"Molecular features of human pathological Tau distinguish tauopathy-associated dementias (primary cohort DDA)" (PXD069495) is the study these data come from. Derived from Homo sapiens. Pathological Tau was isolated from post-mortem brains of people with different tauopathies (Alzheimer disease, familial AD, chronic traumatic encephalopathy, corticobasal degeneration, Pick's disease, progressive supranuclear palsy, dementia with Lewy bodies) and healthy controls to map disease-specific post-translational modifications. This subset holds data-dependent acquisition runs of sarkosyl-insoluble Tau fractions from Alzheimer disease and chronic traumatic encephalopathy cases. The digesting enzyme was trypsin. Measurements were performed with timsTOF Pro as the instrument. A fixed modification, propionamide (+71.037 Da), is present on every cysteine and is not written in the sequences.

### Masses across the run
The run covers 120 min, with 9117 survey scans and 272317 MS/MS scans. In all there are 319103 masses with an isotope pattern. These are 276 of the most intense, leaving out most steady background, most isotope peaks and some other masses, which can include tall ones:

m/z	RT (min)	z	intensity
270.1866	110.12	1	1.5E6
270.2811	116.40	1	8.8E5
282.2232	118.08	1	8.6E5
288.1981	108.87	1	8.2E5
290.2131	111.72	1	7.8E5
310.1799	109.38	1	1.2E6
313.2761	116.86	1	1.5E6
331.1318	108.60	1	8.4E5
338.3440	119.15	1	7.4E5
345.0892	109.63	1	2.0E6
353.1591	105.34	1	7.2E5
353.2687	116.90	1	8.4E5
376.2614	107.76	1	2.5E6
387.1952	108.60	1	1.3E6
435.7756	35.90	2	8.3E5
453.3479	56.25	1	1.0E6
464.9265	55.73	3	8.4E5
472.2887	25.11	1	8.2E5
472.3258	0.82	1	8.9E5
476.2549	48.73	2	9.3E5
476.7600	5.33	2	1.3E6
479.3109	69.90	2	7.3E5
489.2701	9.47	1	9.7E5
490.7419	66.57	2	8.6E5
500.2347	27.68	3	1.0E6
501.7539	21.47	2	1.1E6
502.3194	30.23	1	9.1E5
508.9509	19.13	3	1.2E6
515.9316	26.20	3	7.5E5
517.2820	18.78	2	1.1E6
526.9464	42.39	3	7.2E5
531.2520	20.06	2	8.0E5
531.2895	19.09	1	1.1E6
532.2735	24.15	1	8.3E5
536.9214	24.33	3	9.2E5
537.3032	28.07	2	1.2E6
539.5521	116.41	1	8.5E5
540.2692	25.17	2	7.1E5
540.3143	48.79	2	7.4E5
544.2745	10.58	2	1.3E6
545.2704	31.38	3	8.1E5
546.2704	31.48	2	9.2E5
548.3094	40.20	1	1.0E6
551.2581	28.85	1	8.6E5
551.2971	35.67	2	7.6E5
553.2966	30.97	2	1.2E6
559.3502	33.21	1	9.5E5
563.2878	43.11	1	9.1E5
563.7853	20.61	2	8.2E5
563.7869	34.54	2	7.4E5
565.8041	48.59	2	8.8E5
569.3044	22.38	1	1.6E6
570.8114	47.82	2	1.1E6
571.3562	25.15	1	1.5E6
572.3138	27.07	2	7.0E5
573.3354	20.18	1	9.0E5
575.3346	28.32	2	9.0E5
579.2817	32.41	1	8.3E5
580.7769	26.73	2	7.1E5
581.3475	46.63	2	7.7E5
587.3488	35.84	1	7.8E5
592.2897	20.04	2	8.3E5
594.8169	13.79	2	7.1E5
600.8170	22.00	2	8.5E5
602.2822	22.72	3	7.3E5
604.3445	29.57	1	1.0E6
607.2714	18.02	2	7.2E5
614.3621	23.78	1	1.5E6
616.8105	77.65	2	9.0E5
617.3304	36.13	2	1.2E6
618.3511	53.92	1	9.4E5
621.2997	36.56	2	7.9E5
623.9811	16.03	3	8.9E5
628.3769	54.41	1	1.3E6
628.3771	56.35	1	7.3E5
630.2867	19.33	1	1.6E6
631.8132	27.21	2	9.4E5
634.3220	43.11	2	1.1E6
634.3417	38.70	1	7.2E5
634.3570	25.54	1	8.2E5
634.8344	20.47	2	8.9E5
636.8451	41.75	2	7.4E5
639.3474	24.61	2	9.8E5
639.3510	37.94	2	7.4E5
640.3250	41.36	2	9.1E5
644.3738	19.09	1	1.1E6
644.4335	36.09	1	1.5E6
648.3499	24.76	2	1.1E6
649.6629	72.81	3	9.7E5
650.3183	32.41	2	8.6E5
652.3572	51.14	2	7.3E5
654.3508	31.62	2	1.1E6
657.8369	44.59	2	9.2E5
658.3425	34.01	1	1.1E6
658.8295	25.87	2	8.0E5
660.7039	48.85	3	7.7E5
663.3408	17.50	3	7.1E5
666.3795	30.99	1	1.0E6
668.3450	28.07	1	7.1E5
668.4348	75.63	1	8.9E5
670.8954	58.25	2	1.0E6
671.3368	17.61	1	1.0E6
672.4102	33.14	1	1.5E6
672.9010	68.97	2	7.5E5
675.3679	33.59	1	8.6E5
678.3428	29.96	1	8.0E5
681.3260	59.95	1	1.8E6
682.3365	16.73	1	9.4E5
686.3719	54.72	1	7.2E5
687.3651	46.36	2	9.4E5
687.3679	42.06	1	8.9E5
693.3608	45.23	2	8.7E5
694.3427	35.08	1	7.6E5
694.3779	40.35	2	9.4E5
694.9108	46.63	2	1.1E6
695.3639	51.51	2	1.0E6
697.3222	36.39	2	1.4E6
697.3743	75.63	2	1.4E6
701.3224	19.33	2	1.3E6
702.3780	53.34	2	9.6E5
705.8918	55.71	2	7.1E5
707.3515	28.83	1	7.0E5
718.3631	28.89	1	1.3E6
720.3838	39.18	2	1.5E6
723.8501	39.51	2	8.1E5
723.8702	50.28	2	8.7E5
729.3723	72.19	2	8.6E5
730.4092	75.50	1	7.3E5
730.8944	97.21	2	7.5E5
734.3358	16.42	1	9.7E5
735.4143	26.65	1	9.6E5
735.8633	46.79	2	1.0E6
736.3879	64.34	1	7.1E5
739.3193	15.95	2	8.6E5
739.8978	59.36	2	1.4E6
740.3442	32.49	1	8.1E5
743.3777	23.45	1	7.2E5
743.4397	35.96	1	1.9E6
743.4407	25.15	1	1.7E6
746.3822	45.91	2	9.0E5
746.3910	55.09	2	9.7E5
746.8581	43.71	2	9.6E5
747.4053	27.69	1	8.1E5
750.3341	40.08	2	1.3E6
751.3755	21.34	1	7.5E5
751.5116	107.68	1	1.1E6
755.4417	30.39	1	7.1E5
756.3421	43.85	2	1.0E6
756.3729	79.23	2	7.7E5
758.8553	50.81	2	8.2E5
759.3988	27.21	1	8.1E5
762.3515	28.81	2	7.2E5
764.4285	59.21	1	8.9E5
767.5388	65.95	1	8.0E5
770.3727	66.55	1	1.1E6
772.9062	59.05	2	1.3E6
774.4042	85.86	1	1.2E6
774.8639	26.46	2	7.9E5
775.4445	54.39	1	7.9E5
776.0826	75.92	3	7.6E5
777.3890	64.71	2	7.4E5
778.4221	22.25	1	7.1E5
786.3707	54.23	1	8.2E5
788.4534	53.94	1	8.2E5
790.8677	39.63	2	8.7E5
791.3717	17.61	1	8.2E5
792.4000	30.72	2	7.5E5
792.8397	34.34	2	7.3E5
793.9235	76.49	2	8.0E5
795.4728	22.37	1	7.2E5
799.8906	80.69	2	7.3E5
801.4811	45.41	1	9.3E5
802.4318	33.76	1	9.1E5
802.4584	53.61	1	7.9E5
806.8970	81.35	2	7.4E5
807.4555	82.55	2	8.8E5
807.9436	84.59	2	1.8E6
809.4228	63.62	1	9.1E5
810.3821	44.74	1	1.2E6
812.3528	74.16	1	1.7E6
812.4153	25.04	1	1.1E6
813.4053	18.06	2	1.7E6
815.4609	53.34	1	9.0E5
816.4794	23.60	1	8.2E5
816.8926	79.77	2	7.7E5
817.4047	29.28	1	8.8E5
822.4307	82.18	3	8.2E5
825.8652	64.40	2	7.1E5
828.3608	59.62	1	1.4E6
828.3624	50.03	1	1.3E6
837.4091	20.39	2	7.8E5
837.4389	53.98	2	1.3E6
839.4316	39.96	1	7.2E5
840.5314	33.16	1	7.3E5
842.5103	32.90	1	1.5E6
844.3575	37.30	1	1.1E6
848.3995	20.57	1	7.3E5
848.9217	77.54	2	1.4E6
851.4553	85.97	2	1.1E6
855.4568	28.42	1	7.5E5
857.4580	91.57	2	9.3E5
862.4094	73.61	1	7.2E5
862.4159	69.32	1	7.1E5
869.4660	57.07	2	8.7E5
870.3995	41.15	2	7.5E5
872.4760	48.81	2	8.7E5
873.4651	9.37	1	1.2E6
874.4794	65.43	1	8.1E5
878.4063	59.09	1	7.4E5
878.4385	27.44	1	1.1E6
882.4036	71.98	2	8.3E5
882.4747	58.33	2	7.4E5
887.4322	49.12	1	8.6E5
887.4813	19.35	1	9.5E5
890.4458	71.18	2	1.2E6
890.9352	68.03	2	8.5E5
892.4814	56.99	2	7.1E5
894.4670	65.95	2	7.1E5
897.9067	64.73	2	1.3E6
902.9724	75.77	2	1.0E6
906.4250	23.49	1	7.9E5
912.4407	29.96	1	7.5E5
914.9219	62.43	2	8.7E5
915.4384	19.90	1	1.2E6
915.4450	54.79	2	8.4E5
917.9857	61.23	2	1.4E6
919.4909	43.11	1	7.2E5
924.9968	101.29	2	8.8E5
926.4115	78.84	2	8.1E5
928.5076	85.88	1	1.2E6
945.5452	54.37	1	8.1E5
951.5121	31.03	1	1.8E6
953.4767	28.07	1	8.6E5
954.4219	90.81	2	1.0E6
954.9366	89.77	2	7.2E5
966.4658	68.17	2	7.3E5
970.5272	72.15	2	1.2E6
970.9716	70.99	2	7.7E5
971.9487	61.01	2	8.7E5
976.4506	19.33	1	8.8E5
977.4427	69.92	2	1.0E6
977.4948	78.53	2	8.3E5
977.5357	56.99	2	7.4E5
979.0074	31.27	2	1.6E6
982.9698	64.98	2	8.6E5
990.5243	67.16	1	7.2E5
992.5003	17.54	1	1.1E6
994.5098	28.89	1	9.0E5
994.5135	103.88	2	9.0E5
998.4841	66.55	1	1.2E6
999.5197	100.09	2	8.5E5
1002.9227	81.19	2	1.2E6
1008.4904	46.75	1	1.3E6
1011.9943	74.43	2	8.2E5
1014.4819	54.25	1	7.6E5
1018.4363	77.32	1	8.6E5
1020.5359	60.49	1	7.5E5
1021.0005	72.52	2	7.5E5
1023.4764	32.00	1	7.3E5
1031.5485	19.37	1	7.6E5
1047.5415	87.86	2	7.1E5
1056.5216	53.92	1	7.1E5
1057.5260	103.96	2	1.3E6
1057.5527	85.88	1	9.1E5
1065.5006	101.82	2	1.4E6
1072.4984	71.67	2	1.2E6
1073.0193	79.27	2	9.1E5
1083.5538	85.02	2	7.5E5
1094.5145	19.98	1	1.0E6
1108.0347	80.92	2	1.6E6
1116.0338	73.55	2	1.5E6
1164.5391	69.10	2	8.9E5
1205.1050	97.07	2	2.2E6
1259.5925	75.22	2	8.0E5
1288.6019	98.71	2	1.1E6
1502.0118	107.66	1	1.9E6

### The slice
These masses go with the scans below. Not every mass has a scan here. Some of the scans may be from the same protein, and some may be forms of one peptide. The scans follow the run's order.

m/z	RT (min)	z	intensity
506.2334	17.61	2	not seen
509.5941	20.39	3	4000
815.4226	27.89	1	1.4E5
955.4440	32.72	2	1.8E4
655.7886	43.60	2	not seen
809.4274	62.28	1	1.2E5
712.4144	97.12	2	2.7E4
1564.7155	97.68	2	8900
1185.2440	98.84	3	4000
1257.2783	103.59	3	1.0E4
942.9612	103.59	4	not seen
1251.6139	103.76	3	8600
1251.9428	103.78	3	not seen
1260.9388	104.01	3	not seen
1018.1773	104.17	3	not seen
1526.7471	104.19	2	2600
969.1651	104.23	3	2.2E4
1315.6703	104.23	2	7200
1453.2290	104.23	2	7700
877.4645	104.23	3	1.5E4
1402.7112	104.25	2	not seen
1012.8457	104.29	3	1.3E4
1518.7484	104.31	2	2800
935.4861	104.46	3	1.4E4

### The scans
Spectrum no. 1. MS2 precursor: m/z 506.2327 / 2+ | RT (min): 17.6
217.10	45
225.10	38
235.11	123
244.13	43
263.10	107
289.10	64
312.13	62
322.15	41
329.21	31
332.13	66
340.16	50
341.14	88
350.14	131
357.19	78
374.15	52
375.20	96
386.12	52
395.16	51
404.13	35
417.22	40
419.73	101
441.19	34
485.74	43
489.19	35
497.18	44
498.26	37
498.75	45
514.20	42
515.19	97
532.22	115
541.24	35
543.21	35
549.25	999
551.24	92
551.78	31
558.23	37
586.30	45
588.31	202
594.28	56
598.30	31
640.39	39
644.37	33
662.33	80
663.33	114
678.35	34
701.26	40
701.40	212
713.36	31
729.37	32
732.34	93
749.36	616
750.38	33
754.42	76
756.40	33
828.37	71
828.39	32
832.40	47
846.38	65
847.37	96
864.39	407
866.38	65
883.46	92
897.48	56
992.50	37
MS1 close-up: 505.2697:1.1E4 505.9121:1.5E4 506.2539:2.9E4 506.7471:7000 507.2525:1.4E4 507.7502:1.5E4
Sequence: FDSICNNK [confident]
Marked peaks: 375.20 is y3, 549.25 is y4, 662.33 is y5, 749.36 is y6, 864.39 is y7, 263.10 is b2, 350.14 is b3, 244.13 is y2-NH3, 532.22 is y4-NH3, 732.34 is y6-NH3, 846.38 is y7-H2O, 847.37 is y7-NH3, 332.13 is b3-H2O, 289.10 is internal CN

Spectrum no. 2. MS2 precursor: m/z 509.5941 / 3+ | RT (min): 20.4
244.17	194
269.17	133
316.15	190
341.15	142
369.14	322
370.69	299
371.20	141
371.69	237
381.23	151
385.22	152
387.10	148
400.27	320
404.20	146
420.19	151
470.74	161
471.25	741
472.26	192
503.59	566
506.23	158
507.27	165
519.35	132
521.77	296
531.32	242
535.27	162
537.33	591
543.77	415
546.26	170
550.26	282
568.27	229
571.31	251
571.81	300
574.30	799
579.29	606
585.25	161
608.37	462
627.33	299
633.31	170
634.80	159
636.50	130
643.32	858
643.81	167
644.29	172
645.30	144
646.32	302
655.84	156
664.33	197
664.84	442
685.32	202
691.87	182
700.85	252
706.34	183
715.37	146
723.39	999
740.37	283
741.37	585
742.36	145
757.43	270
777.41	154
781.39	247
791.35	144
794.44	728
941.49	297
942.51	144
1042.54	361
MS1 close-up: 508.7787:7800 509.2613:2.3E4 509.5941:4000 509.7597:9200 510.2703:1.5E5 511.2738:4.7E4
Sequence: QAGEVTFADAHRPK [confident]
Marked peaks: 244.17 is y2, 400.27 is y3, 537.33 is y4, 269.17 is y4 2+, 608.37 is y5, 723.39 is y6, 794.44 is y7, 941.49 is y8, 471.25 is y8 2+, 1042.54 is y9, 521.77 is y9 2+, 571.31 is y10 2+, 664.33 is y12 2+, 777.41 is y7-NH3, 627.33 is y11-NH3 2+, 369.14 is b4-NH3, 568.27 is b6-H2O, 633.31 is b12-H2O 2+, 503.59 is precursor-H2O 3+, 571.81 is y10 2+ M+1

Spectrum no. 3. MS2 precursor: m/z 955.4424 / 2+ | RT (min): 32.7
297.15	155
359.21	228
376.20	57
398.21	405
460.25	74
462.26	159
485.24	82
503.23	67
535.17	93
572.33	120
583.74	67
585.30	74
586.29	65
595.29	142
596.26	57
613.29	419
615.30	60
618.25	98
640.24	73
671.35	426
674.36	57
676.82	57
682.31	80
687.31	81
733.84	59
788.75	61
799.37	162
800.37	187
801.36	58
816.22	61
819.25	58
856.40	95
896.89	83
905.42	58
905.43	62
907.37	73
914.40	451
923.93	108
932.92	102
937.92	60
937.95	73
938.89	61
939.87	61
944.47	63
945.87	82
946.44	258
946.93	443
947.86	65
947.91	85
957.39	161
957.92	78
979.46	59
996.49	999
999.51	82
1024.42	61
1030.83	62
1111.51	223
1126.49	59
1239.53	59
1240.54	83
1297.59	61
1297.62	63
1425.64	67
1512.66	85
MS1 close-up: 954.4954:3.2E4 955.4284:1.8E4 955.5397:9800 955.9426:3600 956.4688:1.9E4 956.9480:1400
Sequence: TPAQSGAWDPNNPNTPSR [confident]
Marked peaks: 359.21 is y3, 460.25 is y4, 671.35 is y6, 996.49 is y9, 1111.51 is y10, 1297.59 is y11, 1425.64 is y13, 1512.66 is y14, 856.40 is y16 2+, 398.21 is b4, 485.24 is b5, 613.29 is b7, 799.37 is b8, 914.40 is b9, 1239.53 is b12, 979.46 is y9-NH3, 595.29 is b7-H2O, 596.26 is b7-NH3, 946.44 is precursor-H2O 2+, 946.93 is precursor-NH3 2+, 297.15 is internal PAQ, 1240.54 is b12 M+1

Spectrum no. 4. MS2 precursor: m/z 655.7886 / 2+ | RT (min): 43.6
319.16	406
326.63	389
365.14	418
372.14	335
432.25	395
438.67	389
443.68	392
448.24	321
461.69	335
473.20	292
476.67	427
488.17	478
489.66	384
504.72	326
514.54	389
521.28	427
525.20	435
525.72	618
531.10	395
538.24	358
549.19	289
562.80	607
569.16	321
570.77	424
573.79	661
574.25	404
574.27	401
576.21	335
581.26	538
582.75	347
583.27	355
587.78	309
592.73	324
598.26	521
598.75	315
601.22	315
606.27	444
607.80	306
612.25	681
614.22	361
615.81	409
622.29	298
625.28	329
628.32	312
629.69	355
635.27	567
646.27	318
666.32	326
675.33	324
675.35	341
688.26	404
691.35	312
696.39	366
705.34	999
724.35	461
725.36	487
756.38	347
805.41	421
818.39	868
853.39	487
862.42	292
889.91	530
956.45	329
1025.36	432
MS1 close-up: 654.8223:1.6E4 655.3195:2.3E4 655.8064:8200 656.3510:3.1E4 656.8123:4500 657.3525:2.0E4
Sequence: DADDAVYELDGK [tentative]
Marked peaks: 319.16 is y3, 432.25 is y4, 724.35 is y6, 488.17 is b5, 805.41 is y7-H2O

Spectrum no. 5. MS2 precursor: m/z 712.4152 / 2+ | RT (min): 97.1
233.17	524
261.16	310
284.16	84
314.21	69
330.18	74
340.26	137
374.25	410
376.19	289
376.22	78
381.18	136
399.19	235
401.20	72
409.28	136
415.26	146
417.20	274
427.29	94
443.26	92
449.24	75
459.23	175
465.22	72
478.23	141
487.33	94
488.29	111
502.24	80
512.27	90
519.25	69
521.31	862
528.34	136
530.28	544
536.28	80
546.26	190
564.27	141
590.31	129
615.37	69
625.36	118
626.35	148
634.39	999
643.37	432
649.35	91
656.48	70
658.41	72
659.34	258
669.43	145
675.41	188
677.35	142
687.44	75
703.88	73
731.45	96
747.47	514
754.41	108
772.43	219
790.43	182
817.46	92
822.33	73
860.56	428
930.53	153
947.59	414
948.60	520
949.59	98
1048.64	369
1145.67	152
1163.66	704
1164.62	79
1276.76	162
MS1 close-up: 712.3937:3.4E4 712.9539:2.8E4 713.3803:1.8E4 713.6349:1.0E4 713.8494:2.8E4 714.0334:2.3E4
Sequence: FIDTSIILFLNK [confident]
Marked peaks: 521.31 is y4, 634.39 is y5, 747.47 is y6, 374.25 is y6 2+, 860.56 is y7, 947.59 is y8, 1048.64 is y9, 1276.76 is y11, 261.16 is b2, 376.19 is b3, 564.27 is b5, 677.35 is b6, 790.43 is b7, 1163.66 is b10, 459.23 is b4-H2O, 546.26 is b5-H2O, 659.34 is b6-H2O, 772.43 is b7-H2O, 1145.67 is b10-H2O, 233.17 is a2, 314.21 is internal SII, 340.26 is internal IIL, 415.26 is internal TSII, 417.20 is internal IDTS, 427.29 is internal SIIL, 487.33 is internal IILF, 488.29 is internal LFLN

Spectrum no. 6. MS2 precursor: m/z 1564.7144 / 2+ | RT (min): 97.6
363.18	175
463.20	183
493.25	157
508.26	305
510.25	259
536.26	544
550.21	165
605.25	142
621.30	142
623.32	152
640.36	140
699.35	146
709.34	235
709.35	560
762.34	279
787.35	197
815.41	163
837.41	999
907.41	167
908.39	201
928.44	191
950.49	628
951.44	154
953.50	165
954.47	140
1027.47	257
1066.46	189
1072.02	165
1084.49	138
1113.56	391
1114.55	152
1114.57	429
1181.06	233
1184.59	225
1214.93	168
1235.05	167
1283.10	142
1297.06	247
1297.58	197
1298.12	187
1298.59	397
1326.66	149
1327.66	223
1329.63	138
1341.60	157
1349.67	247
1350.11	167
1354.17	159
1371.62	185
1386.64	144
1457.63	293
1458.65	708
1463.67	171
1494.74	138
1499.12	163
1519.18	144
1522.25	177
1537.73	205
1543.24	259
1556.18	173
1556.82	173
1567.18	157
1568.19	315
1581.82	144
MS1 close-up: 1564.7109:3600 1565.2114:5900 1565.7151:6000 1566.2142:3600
Sequence: TICFPEYTGPNTYEDAAAYIQAQFESK [fairly confident]
Marked peaks: 363.18 is y3, 510.25 is y4, 709.35 is y6, 837.41 is y7, 950.49 is y8, 1113.56 is y9, 1184.59 is y10, 1326.66 is y12, 1297.06 is y23 2+, 1457.63 is y25 2+, 536.26 is b4, 762.34 is b6, 621.30 is y5-NH3, 907.41 is b7-H2O, 1556.18 is precursor-NH3 2+, 605.25 is internal PNTYE, 1114.57 is y9 M+1, 1327.66 is y12 M+1

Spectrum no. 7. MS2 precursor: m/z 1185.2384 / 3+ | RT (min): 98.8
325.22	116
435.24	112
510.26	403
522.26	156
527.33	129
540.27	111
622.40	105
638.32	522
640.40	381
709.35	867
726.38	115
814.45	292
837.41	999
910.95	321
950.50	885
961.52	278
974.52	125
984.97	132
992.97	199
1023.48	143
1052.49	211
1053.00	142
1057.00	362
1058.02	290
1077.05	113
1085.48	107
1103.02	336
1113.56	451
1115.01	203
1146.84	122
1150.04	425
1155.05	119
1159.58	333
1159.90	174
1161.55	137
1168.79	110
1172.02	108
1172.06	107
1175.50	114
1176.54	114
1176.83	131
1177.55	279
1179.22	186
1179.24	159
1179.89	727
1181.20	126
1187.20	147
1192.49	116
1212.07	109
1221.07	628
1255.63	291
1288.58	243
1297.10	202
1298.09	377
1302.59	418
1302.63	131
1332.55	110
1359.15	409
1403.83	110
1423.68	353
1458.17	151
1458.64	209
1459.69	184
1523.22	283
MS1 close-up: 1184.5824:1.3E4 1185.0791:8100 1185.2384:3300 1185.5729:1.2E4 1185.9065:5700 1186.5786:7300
Relative to scan 6, this peptide measures about 425.28 Da heavier. Recurring here: scan 6's y4, y6, y7, y8 and y9. Shifted by that mass: that scan's b4 to 961.52 (b8 here).
Sequence: KSPLTICFPEYTGPNTYEDAAAYIQAQFESK [fairly confident]
Marked peaks: 510.26 is y4, 638.32 is y5, 709.35 is y6, 837.41 is y7, 950.50 is y8, 1113.56 is y9, 1255.63 is y11, 1023.48 is y18 2+, 1297.10 is y23 2+, 640.40 is b6, 814.45 is b7, 961.52 is b8, 910.95 is b16 2+, 1057.00 is b18 2+, 1150.04 is b20 2+, 1221.07 is b22 2+, 1302.59 is b23 2+, 1359.15 is b24 2+, 1423.68 is y13-H2O, 1288.58 is y23-NH3 2+, 622.40 is b6-H2O, 1176.54 is b21-H2O 2+, 1212.07 is b22-H2O 2+, 1179.24 is precursor-H2O 3+

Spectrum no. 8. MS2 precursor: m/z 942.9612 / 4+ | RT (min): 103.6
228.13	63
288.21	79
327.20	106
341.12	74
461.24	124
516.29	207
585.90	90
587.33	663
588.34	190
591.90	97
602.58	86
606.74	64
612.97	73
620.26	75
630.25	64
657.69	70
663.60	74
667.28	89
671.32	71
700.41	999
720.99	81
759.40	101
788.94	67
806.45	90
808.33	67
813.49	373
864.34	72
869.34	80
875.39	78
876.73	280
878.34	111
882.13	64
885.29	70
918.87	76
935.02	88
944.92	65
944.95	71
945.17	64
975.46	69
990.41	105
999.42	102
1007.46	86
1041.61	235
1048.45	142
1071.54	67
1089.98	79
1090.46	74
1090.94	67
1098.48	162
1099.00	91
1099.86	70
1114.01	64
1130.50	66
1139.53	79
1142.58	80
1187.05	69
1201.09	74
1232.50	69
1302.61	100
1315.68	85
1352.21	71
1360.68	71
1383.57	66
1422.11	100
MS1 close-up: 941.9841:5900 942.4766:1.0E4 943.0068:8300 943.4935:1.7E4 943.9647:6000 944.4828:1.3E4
Sequence: EIYCHM[Oxidation]TCATDTNNIQVVFDAVTDIIIANNLR [fairly confident]
Marked peaks: 516.29 is y4, 587.33 is y5, 700.41 is y6, 813.49 is y7, 1041.61 is y9, 1315.68 is y24 2+, 864.34 is b6, 878.34 is b14 2+, 1048.45 is b17 2+, 1422.11 is b24 2+, 869.34 is b14-H2O 2+, 990.41 is b16-NH3 2+, 228.13 is internal NI, 327.20 is internal QVV, 461.24 is internal VVFD

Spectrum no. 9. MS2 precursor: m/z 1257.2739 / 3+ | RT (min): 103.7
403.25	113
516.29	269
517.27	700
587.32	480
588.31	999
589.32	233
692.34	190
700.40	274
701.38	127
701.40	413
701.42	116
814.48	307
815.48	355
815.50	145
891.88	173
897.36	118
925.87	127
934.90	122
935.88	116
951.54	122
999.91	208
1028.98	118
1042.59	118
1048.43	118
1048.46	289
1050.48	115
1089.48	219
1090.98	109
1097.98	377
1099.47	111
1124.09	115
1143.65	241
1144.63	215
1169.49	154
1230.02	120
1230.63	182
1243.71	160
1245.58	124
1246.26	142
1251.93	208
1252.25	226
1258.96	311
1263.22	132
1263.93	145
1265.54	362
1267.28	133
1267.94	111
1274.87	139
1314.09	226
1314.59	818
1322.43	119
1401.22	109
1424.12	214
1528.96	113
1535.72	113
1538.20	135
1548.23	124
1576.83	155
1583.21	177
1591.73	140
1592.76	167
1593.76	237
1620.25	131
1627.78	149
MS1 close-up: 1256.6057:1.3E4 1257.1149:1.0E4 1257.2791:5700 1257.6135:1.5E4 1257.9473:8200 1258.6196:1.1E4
Sequence: EIYCHM[Oxidation]TCATDTNNIQVVFDAVTDIIIANNLR[Deamidated] [tentative] / EIYCHM[Oxidation]TCATDTNNIQVVFDAVTDIIIANN[Deamidated]LR [doubtful] / EIYCHM[Oxidation]TCATDTNNIQVVFDAVTDIIIAN[Deamidated]NLR [doubtful]
Marked peaks, taking the likeliest candidate: 517.27 is y4, 588.31 is y5, 701.40 is y6, 814.48 is y7, 1042.59 is y9, 1143.65 is y10, 951.54 is y17 2+, 934.90 is b15 2+, 1048.46 is b17 2+, 1097.98 is b18 2+, 1314.09 is b22 2+, 1591.73 is b27 2+, 925.87 is b15-H2O 2+, 1089.48 is b18-NH3 2+, 1583.21 is b27-NH3 2+

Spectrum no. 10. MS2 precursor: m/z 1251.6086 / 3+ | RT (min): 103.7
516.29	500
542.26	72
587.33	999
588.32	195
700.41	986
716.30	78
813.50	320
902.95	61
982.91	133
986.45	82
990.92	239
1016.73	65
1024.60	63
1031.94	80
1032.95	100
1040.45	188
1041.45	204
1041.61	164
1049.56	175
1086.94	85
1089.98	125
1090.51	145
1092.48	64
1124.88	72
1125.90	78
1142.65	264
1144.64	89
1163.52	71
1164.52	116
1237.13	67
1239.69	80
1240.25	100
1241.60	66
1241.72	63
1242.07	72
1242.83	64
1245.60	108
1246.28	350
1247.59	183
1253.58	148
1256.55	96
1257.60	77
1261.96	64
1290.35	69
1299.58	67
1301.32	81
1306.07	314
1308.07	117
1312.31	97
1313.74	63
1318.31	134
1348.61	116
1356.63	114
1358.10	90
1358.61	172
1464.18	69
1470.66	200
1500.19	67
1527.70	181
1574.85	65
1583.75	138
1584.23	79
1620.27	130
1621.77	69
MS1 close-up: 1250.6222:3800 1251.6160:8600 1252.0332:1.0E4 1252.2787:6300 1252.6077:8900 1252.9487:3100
Compared with scan 8, the neutral mass is about 16.01 Da lighter. The peaks in common include scan 8's y4, y5, y6, y7 and y9. Shifted by that mass, divided by the ion's charge: that scan's b17 2+ to 1040.45.
Sequence: EIYCHMTCATDTNNIQVVFDAVTDIIIANNLR [fairly confident]
Marked peaks: 516.29 is y4, 587.33 is y5, 700.41 is y6, 813.50 is y7, 1041.61 is y9, 1142.65 is y10, 1241.72 is y11, 1574.85 is y14, 990.92 is b16 2+, 1040.45 is b17 2+, 1089.98 is b18 2+, 1163.52 is b19 2+, 1256.55 is b21 2+, 1306.07 is b22 2+, 1356.63 is b23 2+, 1470.66 is b25 2+, 1583.75 is b27 2+, 1031.94 is b17-NH3 2+, 1245.60 is precursor-H2O 3+

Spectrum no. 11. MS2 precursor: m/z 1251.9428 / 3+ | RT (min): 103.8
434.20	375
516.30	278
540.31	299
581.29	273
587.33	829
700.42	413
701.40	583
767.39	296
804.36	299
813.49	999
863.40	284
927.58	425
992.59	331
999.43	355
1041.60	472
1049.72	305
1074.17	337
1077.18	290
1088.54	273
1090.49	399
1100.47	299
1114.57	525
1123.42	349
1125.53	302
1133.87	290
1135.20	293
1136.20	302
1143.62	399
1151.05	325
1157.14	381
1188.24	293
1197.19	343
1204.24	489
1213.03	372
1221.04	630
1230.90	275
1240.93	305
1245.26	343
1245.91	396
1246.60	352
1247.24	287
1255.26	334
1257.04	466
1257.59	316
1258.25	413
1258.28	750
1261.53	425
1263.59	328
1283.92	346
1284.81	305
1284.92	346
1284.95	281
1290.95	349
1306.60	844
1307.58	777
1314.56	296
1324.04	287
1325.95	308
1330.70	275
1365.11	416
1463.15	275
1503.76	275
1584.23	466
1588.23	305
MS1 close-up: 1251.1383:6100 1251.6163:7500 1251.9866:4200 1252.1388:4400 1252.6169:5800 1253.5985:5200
Sequence: EIYCHMTCATDTNN[Deamidated]IQVVFDAVTDIIIANNLR [doubtful] / EIYCHMTCATDTN[Deamidated]NIQVVFDAVTDIIIANNLR [doubtful] / EIYCHMTCATDTNNIQVVFDAVTDIIIANNLR picked at isotope +1 [doubtful] / EIYCHMTCATDTNNIQ[Deamidated]VVFDAVTDIIIANNLR [doubtful]
Marked peaks, taking the likeliest candidate: 516.30 is y4, 587.33 is y5, 700.42 is y6, 813.49 is y7, 1041.60 is y9, 1123.42 is b8, 1090.49 is b18 2+, 1257.04 is b21 2+, 1306.60 is b22 2+, 1584.23 is b27 2+, 1213.03 is b20-NH3 2+, 1245.91 is precursor-H2O 3+

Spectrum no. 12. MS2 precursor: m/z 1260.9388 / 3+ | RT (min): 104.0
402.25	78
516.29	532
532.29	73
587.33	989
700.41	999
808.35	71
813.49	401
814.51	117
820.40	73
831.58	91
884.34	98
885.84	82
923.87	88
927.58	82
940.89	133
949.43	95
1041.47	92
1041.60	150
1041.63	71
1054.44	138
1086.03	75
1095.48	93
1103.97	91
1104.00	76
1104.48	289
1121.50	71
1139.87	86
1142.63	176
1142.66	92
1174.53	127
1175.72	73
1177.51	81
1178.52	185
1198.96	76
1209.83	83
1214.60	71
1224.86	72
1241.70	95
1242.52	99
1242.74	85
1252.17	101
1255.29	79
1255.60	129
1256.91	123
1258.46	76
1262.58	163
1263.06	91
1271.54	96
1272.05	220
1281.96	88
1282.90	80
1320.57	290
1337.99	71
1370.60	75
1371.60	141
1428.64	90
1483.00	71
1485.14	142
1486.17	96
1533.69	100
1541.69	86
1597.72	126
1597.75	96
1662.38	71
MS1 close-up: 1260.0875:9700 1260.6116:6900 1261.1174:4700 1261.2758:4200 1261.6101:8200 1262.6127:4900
Sequence: [Formyl]-EIYCHMTCATDTNNIQVVFDAVTDIIIANNLR [doubtful] / EIYCHMTCAT[Formyl]DTNNIQVVFDAVTDIIIANNLR [doubtful] / EIYCHMTCATDT[Formyl]NNIQVVFDAVTDIIIANNLR [doubtful] / EIYCHMT[Formyl]CATDTNNIQVVFDAVTDIIIANNLR [doubtful]
Marked peaks, taking the likeliest candidate: 402.25 is y3, 516.29 is y4, 587.33 is y5, 700.41 is y6, 813.49 is y7, 1041.60 is y9, 1142.66 is y10, 1241.70 is y11, 884.34 is b14 2+, 940.89 is b15 2+, 1054.44 is b17 2+, 1103.97 is b18 2+, 1177.51 is b19 2+, 1370.60 is b23 2+, 1597.75 is b27 2+, 1095.48 is b18-NH3 2+

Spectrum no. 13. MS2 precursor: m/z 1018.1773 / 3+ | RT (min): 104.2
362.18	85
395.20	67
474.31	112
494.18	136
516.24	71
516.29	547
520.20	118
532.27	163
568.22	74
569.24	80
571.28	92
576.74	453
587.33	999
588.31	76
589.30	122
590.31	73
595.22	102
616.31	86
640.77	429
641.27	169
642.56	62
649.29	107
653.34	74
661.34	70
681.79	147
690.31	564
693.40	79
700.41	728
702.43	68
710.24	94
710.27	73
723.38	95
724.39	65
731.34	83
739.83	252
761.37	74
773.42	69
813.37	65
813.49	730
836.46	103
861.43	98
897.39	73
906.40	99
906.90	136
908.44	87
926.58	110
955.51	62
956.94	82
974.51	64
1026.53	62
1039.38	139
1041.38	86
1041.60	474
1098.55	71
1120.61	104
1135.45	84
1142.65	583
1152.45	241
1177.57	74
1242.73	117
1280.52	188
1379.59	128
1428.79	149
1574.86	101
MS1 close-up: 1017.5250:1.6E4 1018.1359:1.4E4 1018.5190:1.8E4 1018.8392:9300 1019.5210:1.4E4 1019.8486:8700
Relative to scan 8, this peptide measures about 716.31 Da lighter. Shared peaks include that scan's y4, y5, y6, y7 and y9.
Sequence: M[Oxidation]TCATDTNNIQVVFDAVTDIIIANNLR [confident]
Marked peaks: 516.29 is y4, 587.33 is y5, 700.41 is y6, 813.49 is y7, 926.58 is y8, 1041.60 is y9, 1142.65 is y10, 1574.86 is y14, 494.18 is b4, 595.22 is b5, 710.24 is b6, 1039.38 is b9, 1152.45 is b10, 1280.52 is b11, 1379.59 is b12

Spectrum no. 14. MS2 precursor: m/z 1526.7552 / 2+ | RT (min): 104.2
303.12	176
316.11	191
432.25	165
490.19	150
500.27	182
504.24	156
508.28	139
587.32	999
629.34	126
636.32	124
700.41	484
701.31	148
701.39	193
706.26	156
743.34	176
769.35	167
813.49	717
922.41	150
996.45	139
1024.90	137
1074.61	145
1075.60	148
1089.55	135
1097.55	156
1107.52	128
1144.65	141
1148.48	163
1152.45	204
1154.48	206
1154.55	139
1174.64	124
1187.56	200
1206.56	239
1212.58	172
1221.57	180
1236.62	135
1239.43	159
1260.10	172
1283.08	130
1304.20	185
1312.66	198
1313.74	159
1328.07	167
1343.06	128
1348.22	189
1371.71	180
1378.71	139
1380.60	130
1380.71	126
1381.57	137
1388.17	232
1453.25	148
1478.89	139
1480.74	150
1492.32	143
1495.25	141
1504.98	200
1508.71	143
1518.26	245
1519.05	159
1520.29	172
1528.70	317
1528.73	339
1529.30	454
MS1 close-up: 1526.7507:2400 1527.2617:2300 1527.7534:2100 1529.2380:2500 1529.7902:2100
Same neutral mass as scan 13, at another charge and at about the same time. Recurring here: scan 13's b10, y5, y6 and y7.
Sequence: M[Oxidation]TCATDTNNIQVVFDAVTDIIIANNLR [tentative]
Marked peaks: 587.32 is y5, 700.41 is y6, 813.49 is y7, 1453.25 is y26 2+, 1152.45 is b10, 1518.26 is precursor-NH3 2+

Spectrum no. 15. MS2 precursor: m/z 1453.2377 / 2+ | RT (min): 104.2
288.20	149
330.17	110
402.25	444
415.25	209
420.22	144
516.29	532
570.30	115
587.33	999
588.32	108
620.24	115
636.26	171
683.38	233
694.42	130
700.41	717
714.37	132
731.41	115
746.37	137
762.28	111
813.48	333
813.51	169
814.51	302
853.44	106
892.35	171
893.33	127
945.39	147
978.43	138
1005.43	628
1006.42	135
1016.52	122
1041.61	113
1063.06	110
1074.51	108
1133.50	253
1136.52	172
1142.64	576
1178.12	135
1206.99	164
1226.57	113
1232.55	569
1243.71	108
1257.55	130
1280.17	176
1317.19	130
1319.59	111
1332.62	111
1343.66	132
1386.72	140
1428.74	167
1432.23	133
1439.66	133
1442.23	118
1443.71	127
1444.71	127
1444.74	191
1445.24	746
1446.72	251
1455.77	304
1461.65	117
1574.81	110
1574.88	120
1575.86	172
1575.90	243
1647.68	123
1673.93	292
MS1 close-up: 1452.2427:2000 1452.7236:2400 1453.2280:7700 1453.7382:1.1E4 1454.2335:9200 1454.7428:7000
Compared with scan 10, this peptide measures about 847.34 Da lighter. Recurring here: that scan's y4, y5, y6, y7, y9 and y10.
Sequence: TCATDTNNIQVVFDAVTDIIIANNLR [confident]
Marked peaks: 288.20 is y2, 402.25 is y3, 516.29 is y4, 587.33 is y5, 700.41 is y6, 813.51 is y7, 1041.61 is y9, 1142.64 is y10, 1574.88 is y14, 1673.93 is y15, 1280.17 is y23 2+, 892.35 is b8, 1005.43 is b9, 1133.50 is b10, 1232.55 is b11, 570.30 is y5-NH3, 683.38 is y6-NH3, 1461.65 is b13-NH3, 1444.74 is precursor-NH3 2+, 330.17 is internal TDI

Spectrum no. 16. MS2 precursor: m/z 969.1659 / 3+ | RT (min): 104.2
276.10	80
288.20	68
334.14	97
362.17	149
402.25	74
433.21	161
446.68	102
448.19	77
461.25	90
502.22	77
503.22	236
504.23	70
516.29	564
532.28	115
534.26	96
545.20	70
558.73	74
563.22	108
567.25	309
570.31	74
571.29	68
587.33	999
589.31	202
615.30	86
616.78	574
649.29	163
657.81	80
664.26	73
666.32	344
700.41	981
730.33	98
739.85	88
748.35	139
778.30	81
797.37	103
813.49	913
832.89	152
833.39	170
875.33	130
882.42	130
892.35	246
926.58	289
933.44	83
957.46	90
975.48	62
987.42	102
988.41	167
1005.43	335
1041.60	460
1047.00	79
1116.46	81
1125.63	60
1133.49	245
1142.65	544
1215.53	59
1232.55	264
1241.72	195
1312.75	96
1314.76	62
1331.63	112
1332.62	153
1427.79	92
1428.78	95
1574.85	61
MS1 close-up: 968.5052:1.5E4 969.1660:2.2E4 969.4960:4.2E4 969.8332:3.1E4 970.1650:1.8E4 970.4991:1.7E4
The same neutral mass as scan 15, in a different charge state and at about the same time. Recurring here: scan 15's y3, y4, y5, y6, y7, y9, y10 and y14.
Sequence: TCATDTNNIQVVFDAVTDIIIANNLR [confident]
Marked peaks: 288.20 is y2, 402.25 is y3, 516.29 is y4, 587.33 is y5, 700.41 is y6, 813.49 is y7, 926.58 is y8, 1041.60 is y9, 1142.65 is y10, 1241.72 is y11, 1312.75 is y12, 1427.79 is y13, 1574.85 is y14, 276.10 is b2, 448.19 is b4, 563.22 is b5, 664.26 is b6, 778.30 is b7, 892.35 is b8, 1005.43 is b9, 1133.49 is b10, 1232.55 is b11, 1331.63 is b12, 570.31 is y5-NH3, 1125.63 is y10-NH3, 545.20 is b5-H2O, 875.33 is b8-NH3, 987.42 is b9-H2O, 988.41 is b9-NH3, 1116.46 is b10-NH3, 1215.53 is b11-NH3, 334.14 is internal FDA, 362.17 is internal VFD, 433.21 is internal VFDA, 1332.62 is b12 M+1, 1428.78 is y13 M+1

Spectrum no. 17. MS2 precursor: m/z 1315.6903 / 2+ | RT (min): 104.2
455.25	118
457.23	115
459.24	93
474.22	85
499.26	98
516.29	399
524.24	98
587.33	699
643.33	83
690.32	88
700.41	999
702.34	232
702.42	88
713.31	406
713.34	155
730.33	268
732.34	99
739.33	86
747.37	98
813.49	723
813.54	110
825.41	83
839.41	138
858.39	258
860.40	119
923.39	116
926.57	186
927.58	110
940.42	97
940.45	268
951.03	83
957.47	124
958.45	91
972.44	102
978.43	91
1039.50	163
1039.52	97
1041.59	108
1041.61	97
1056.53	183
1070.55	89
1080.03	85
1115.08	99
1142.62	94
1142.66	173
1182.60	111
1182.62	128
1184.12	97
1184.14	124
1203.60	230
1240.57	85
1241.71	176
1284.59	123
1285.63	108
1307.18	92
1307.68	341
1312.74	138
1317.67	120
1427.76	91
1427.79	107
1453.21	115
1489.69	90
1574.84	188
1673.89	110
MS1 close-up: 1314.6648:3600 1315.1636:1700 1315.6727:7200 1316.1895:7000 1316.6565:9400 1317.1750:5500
Relative to scan 15, this peptide measures about 275.09 Da lighter. The two peak together, so the shorter may have broken off the longer in the ion source. The peaks in common include that scan's y4, y5, y6, y7, y9, y10 and y15. Moved by the same mass: that scan's b9 to 730.33 (b7 here), b10 to 858.39 (b8 here), b11 to 957.47 (b9 here).
Sequence: ATDTNNIQVVFDAVTDIIIANNLR [confident]
Marked peaks: 516.29 is y4, 587.33 is y5, 700.41 is y6, 813.49 is y7, 926.57 is y8, 1041.61 is y9, 1142.66 is y10, 1241.71 is y11, 1312.74 is y12, 1427.79 is y13, 1574.84 is y14, 1673.89 is y15, 951.03 is y17 2+, 730.33 is b7, 858.39 is b8, 957.47 is b9, 1056.53 is b10, 1203.60 is b11, 499.26 is y4-NH3, 713.31 is b7-NH3, 940.45 is b9-NH3, 1039.50 is b10-NH3, 702.34 is a7, 1307.18 is precursor-NH3 2+

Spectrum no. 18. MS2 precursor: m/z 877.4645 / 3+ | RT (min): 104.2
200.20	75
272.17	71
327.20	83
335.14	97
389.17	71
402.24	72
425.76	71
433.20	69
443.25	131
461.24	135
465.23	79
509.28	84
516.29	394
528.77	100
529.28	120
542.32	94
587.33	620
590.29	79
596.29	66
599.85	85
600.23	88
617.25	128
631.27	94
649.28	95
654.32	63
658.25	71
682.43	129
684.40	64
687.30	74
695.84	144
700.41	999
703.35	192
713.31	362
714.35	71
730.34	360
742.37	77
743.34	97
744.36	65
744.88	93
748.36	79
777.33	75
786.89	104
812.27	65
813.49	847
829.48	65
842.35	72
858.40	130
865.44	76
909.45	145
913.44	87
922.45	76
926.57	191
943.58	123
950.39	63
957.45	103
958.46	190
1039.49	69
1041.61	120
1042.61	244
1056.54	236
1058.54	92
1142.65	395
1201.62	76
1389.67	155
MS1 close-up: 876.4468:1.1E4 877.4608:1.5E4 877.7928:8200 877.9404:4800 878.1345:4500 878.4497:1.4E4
The same neutral mass as scan 17, at another charge and at about the same time. The peaks in common include that scan's b10, y4, y5, y6, y7, y8, y9 and y10.
Sequence: ATDTNNIQVVFDAVTDIIIANNLR [confident]
Marked peaks: 402.24 is y3, 516.29 is y4, 587.33 is y5, 700.41 is y6, 813.49 is y7, 926.57 is y8, 1041.61 is y9, 1142.65 is y10, 389.17 is b4, 617.25 is b6, 730.34 is b7, 858.40 is b8, 957.45 is b9, 1056.54 is b10, 1389.67 is b13, 600.23 is b6-NH3, 713.31 is b7-NH3, 1039.49 is b10-NH3, 327.20 is internal QVV, 443.25 is internal TDII, 461.24 is internal VVFD

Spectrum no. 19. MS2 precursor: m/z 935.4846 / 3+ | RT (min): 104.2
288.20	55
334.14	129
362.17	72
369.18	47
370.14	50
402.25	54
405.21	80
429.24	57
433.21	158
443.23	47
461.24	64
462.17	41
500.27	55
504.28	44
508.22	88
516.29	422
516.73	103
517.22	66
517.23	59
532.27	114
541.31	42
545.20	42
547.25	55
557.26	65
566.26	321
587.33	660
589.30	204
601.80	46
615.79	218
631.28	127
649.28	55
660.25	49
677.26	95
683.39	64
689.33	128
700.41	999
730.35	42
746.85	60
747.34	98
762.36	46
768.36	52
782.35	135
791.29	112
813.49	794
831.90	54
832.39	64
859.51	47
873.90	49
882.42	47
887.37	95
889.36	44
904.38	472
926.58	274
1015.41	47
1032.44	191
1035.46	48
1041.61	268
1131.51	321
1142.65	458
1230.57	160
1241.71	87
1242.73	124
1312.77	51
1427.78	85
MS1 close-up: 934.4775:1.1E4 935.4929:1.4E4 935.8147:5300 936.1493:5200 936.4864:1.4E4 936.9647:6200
Relative to scan 15, the neutral mass is about 101.03 Da lighter. Shared peaks include scan 15's y2, y3, y4, y5, y6, y7, y9 and y10. Shifted by that mass: scan 15's b11 to 1131.51 (b10 here).
Sequence: CATDTNNIQVVFDAVTDIIIANNLR [confident]
Marked peaks: 288.20 is y2, 402.25 is y3, 516.29 is y4, 587.33 is y5, 700.41 is y6, 813.49 is y7, 926.58 is y8, 1041.61 is y9, 1142.65 is y10, 1241.71 is y11, 1312.77 is y12, 1427.78 is y13, 677.26 is b6, 791.29 is b7, 904.38 is b8, 1032.44 is b9, 1131.51 is b10, 1230.57 is b11, 683.39 is y6-NH3, 545.20 is b5-H2O, 887.37 is b8-NH3, 1015.41 is b9-NH3, 334.14 is internal FDA, 362.17 is internal VFD, 429.24 is internal VTDI, 433.21 is internal VFDA, 443.23 is internal TNNI

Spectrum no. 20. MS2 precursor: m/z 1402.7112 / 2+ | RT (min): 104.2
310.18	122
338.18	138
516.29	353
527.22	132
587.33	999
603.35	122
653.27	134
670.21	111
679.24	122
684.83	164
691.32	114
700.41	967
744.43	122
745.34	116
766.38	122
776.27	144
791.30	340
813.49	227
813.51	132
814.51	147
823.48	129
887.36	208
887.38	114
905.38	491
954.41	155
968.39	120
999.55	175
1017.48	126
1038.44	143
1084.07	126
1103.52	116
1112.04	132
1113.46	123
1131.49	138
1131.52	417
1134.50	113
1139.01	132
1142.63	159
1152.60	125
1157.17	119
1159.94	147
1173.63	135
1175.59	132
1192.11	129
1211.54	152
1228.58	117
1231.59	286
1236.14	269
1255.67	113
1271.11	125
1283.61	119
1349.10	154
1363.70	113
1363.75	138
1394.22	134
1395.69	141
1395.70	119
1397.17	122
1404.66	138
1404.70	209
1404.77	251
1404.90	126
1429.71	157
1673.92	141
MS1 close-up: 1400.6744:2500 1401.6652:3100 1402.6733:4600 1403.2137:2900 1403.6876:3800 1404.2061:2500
Same neutral mass as scan 19, at another charge and at about the same time. Shared peaks include scan 19's b7, b10, y4, y5 and y6.
Sequence: CATDTNNIQVVFDAVTDIIIANNLR [fairly confident]
Marked peaks: 516.29 is y4, 587.33 is y5, 700.41 is y6, 1673.92 is y15, 791.30 is b7, 1131.52 is b10, 887.36 is b8-NH3, 1103.52 is a10, 1394.22 is precursor-NH3 2+

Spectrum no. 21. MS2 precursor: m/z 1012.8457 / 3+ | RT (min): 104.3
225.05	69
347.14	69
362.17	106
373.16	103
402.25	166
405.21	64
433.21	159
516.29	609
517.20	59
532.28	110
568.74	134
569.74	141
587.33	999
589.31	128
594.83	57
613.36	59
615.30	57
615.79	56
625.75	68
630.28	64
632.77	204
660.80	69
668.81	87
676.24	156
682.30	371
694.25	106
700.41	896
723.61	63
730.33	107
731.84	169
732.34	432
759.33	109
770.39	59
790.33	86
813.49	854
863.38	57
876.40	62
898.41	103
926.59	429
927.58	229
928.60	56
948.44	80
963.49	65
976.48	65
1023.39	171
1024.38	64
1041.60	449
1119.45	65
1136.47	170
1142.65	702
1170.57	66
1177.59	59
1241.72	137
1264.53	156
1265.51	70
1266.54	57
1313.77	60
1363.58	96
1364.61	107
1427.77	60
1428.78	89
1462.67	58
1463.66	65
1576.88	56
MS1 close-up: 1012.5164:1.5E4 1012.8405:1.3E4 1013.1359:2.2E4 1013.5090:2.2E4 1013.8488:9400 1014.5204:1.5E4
Against scan 13, this peptide measures about 15.99 Da lighter. Recurring here: scan 13's y4, y5, y6, y7, y8, y9 and y10. Shifted by that mass: that scan's b6 to 694.25, b9 to 1023.39, b10 to 1136.47, b11 to 1264.53, b12 to 1363.58.
Sequence: MTCATDTNNIQVVFDAVTDIIIANNLR [confident]
Marked peaks: 402.25 is y3, 516.29 is y4, 587.33 is y5, 700.41 is y6, 813.49 is y7, 926.59 is y8, 1041.60 is y9, 1142.65 is y10, 1241.72 is y11, 694.25 is b6, 1023.39 is b9, 1136.47 is b10, 1264.53 is b11, 1363.58 is b12, 1462.67 is b13, 676.24 is b6-H2O, 1119.45 is b10-NH3, 347.14 is internal TCA, 362.17 is internal VFD, 433.21 is internal VFDA

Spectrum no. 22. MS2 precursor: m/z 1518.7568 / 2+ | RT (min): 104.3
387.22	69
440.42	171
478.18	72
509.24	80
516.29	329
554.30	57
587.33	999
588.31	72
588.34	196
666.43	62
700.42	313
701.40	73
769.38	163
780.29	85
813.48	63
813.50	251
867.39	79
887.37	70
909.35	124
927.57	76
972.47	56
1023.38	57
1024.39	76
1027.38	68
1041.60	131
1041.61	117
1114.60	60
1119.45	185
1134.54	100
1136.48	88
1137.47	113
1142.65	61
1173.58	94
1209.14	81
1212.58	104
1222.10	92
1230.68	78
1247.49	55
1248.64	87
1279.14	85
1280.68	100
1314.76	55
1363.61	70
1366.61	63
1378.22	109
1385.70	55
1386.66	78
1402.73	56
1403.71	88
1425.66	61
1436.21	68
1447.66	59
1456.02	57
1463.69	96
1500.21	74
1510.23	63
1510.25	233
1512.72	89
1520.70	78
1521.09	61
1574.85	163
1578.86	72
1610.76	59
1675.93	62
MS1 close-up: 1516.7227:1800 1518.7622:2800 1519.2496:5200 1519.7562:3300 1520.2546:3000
The same neutral mass as scan 21, in a different charge state and at about the same time. Shared peaks include scan 21's b10, b12, y4, y5, y6, y7, y9 and y10.
Sequence: MTCATDTNNIQVVFDAVTDIIIANNLR [confident]
Marked peaks: 516.29 is y4, 587.33 is y5, 700.42 is y6, 813.50 is y7, 1041.60 is y9, 1142.65 is y10, 1574.85 is y14, 1402.73 is y25 2+, 478.18 is b4, 909.35 is b8, 1023.38 is b9, 1136.48 is b10, 1363.61 is b12, 1119.45 is b10-NH3, 1247.49 is b11-NH3, 1510.25 is precursor-NH3 2+

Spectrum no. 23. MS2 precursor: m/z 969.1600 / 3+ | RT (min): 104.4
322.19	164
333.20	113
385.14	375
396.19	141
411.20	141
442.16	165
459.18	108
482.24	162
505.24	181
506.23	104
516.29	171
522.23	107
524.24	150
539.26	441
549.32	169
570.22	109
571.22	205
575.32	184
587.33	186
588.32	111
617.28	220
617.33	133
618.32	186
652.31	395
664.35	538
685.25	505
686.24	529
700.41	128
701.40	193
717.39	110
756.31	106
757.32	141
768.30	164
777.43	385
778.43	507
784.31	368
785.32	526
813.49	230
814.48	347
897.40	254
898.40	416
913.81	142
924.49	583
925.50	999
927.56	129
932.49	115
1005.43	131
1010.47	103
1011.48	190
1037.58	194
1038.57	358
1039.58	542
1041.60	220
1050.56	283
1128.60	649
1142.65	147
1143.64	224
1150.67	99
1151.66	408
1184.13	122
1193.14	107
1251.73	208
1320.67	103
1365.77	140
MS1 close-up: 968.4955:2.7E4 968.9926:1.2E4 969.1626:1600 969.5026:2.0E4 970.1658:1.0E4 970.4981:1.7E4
Same neutral mass as scan 15, in a different charge state and at about the same time. Shared peaks include scan 15's b9, y4, y5, y6, y7, y9 and y10.
Sequence: TCATDTNNIQVVFDAVTDIIIANNLR [fairly confident]
Marked peaks: 516.29 is y4, 587.33 is y5, 700.41 is y6, 813.49 is y7, 1041.60 is y9, 1142.65 is y10, 1005.43 is b9

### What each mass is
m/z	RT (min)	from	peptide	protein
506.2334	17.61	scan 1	FDSICNNK	GNAO1 (or a close relative)
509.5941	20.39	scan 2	QAGEVTFADAHRPK	SRSF5
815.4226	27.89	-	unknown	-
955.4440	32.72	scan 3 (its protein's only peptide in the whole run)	TPAQSGAWDPNNPNTPSR	SUPT5H (rests on one peptide)
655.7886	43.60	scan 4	DADDAVYELDGK (uncertain)	SRSF5, if the peptide is right
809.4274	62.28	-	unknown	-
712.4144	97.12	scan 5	FIDTSIILFLNK	GNAO1
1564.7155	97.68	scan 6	TICFPEYTGPNTYEDAAAYIQAQFESK	GNAO1
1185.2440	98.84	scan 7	KSPLTICFPEYTGPNTYEDAAAYIQAQFESK	GNAO1
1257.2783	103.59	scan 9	EIYCHM[Oxidation]TCATDTNNIQVVFDAVTDIIIANNLR[Deamidated] (site uncertain)	GNAO1
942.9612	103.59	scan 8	EIYCHM[Oxidation]TCATDTNNIQVVFDAVTDIIIANNLR	GNAO1
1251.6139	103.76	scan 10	EIYCHMTCATDTNNIQVVFDAVTDIIIANNLR	GNAO1
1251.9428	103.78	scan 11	EIYCHMTCATDTNN[Deamidated]IQVVFDAVTDIIIANNLR (only a guess)	GNAO1, if the peptide is right
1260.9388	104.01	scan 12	[Formyl]-EIYCHMTCATDTNNIQVVFDAVTDIIIANNLR (only a guess)	GNAO1, if the peptide is right
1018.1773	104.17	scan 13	M[Oxidation]TCATDTNNIQVVFDAVTDIIIANNLR	GNAO1
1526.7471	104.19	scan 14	M[Oxidation]TCATDTNNIQVVFDAVTDIIIANNLR (uncertain)	GNAO1, if the peptide is right
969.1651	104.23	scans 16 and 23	TCATDTNNIQVVFDAVTDIIIANNLR	GNAO1
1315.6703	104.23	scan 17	ATDTNNIQVVFDAVTDIIIANNLR	GNAO1
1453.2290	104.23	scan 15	TCATDTNNIQVVFDAVTDIIIANNLR	GNAO1
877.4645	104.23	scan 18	ATDTNNIQVVFDAVTDIIIANNLR	GNAO1
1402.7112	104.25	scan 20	CATDTNNIQVVFDAVTDIIIANNLR	GNAO1
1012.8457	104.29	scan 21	MTCATDTNNIQVVFDAVTDIIIANNLR	GNAO1
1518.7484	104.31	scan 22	MTCATDTNNIQVVFDAVTDIIIANNLR	GNAO1
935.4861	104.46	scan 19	CATDTNNIQVVFDAVTDIIIANNLR	GNAO1

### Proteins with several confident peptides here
- Scans 1, 5, 6, 7, 8, 9, 10, 13, 15, 16, 17, 18, 19, 20, 21, 22 and 23: 9 peptides of Guanine nucleotide-binding protein G(o) subunit alpha (GNAO1, P09471). These scans cover residues 251-258, 260-271, 281-311 and 318-349 of its 354 residues. 1 of the peptides could also come from a close relative. Scans 11, 12 and 14 may belong here too.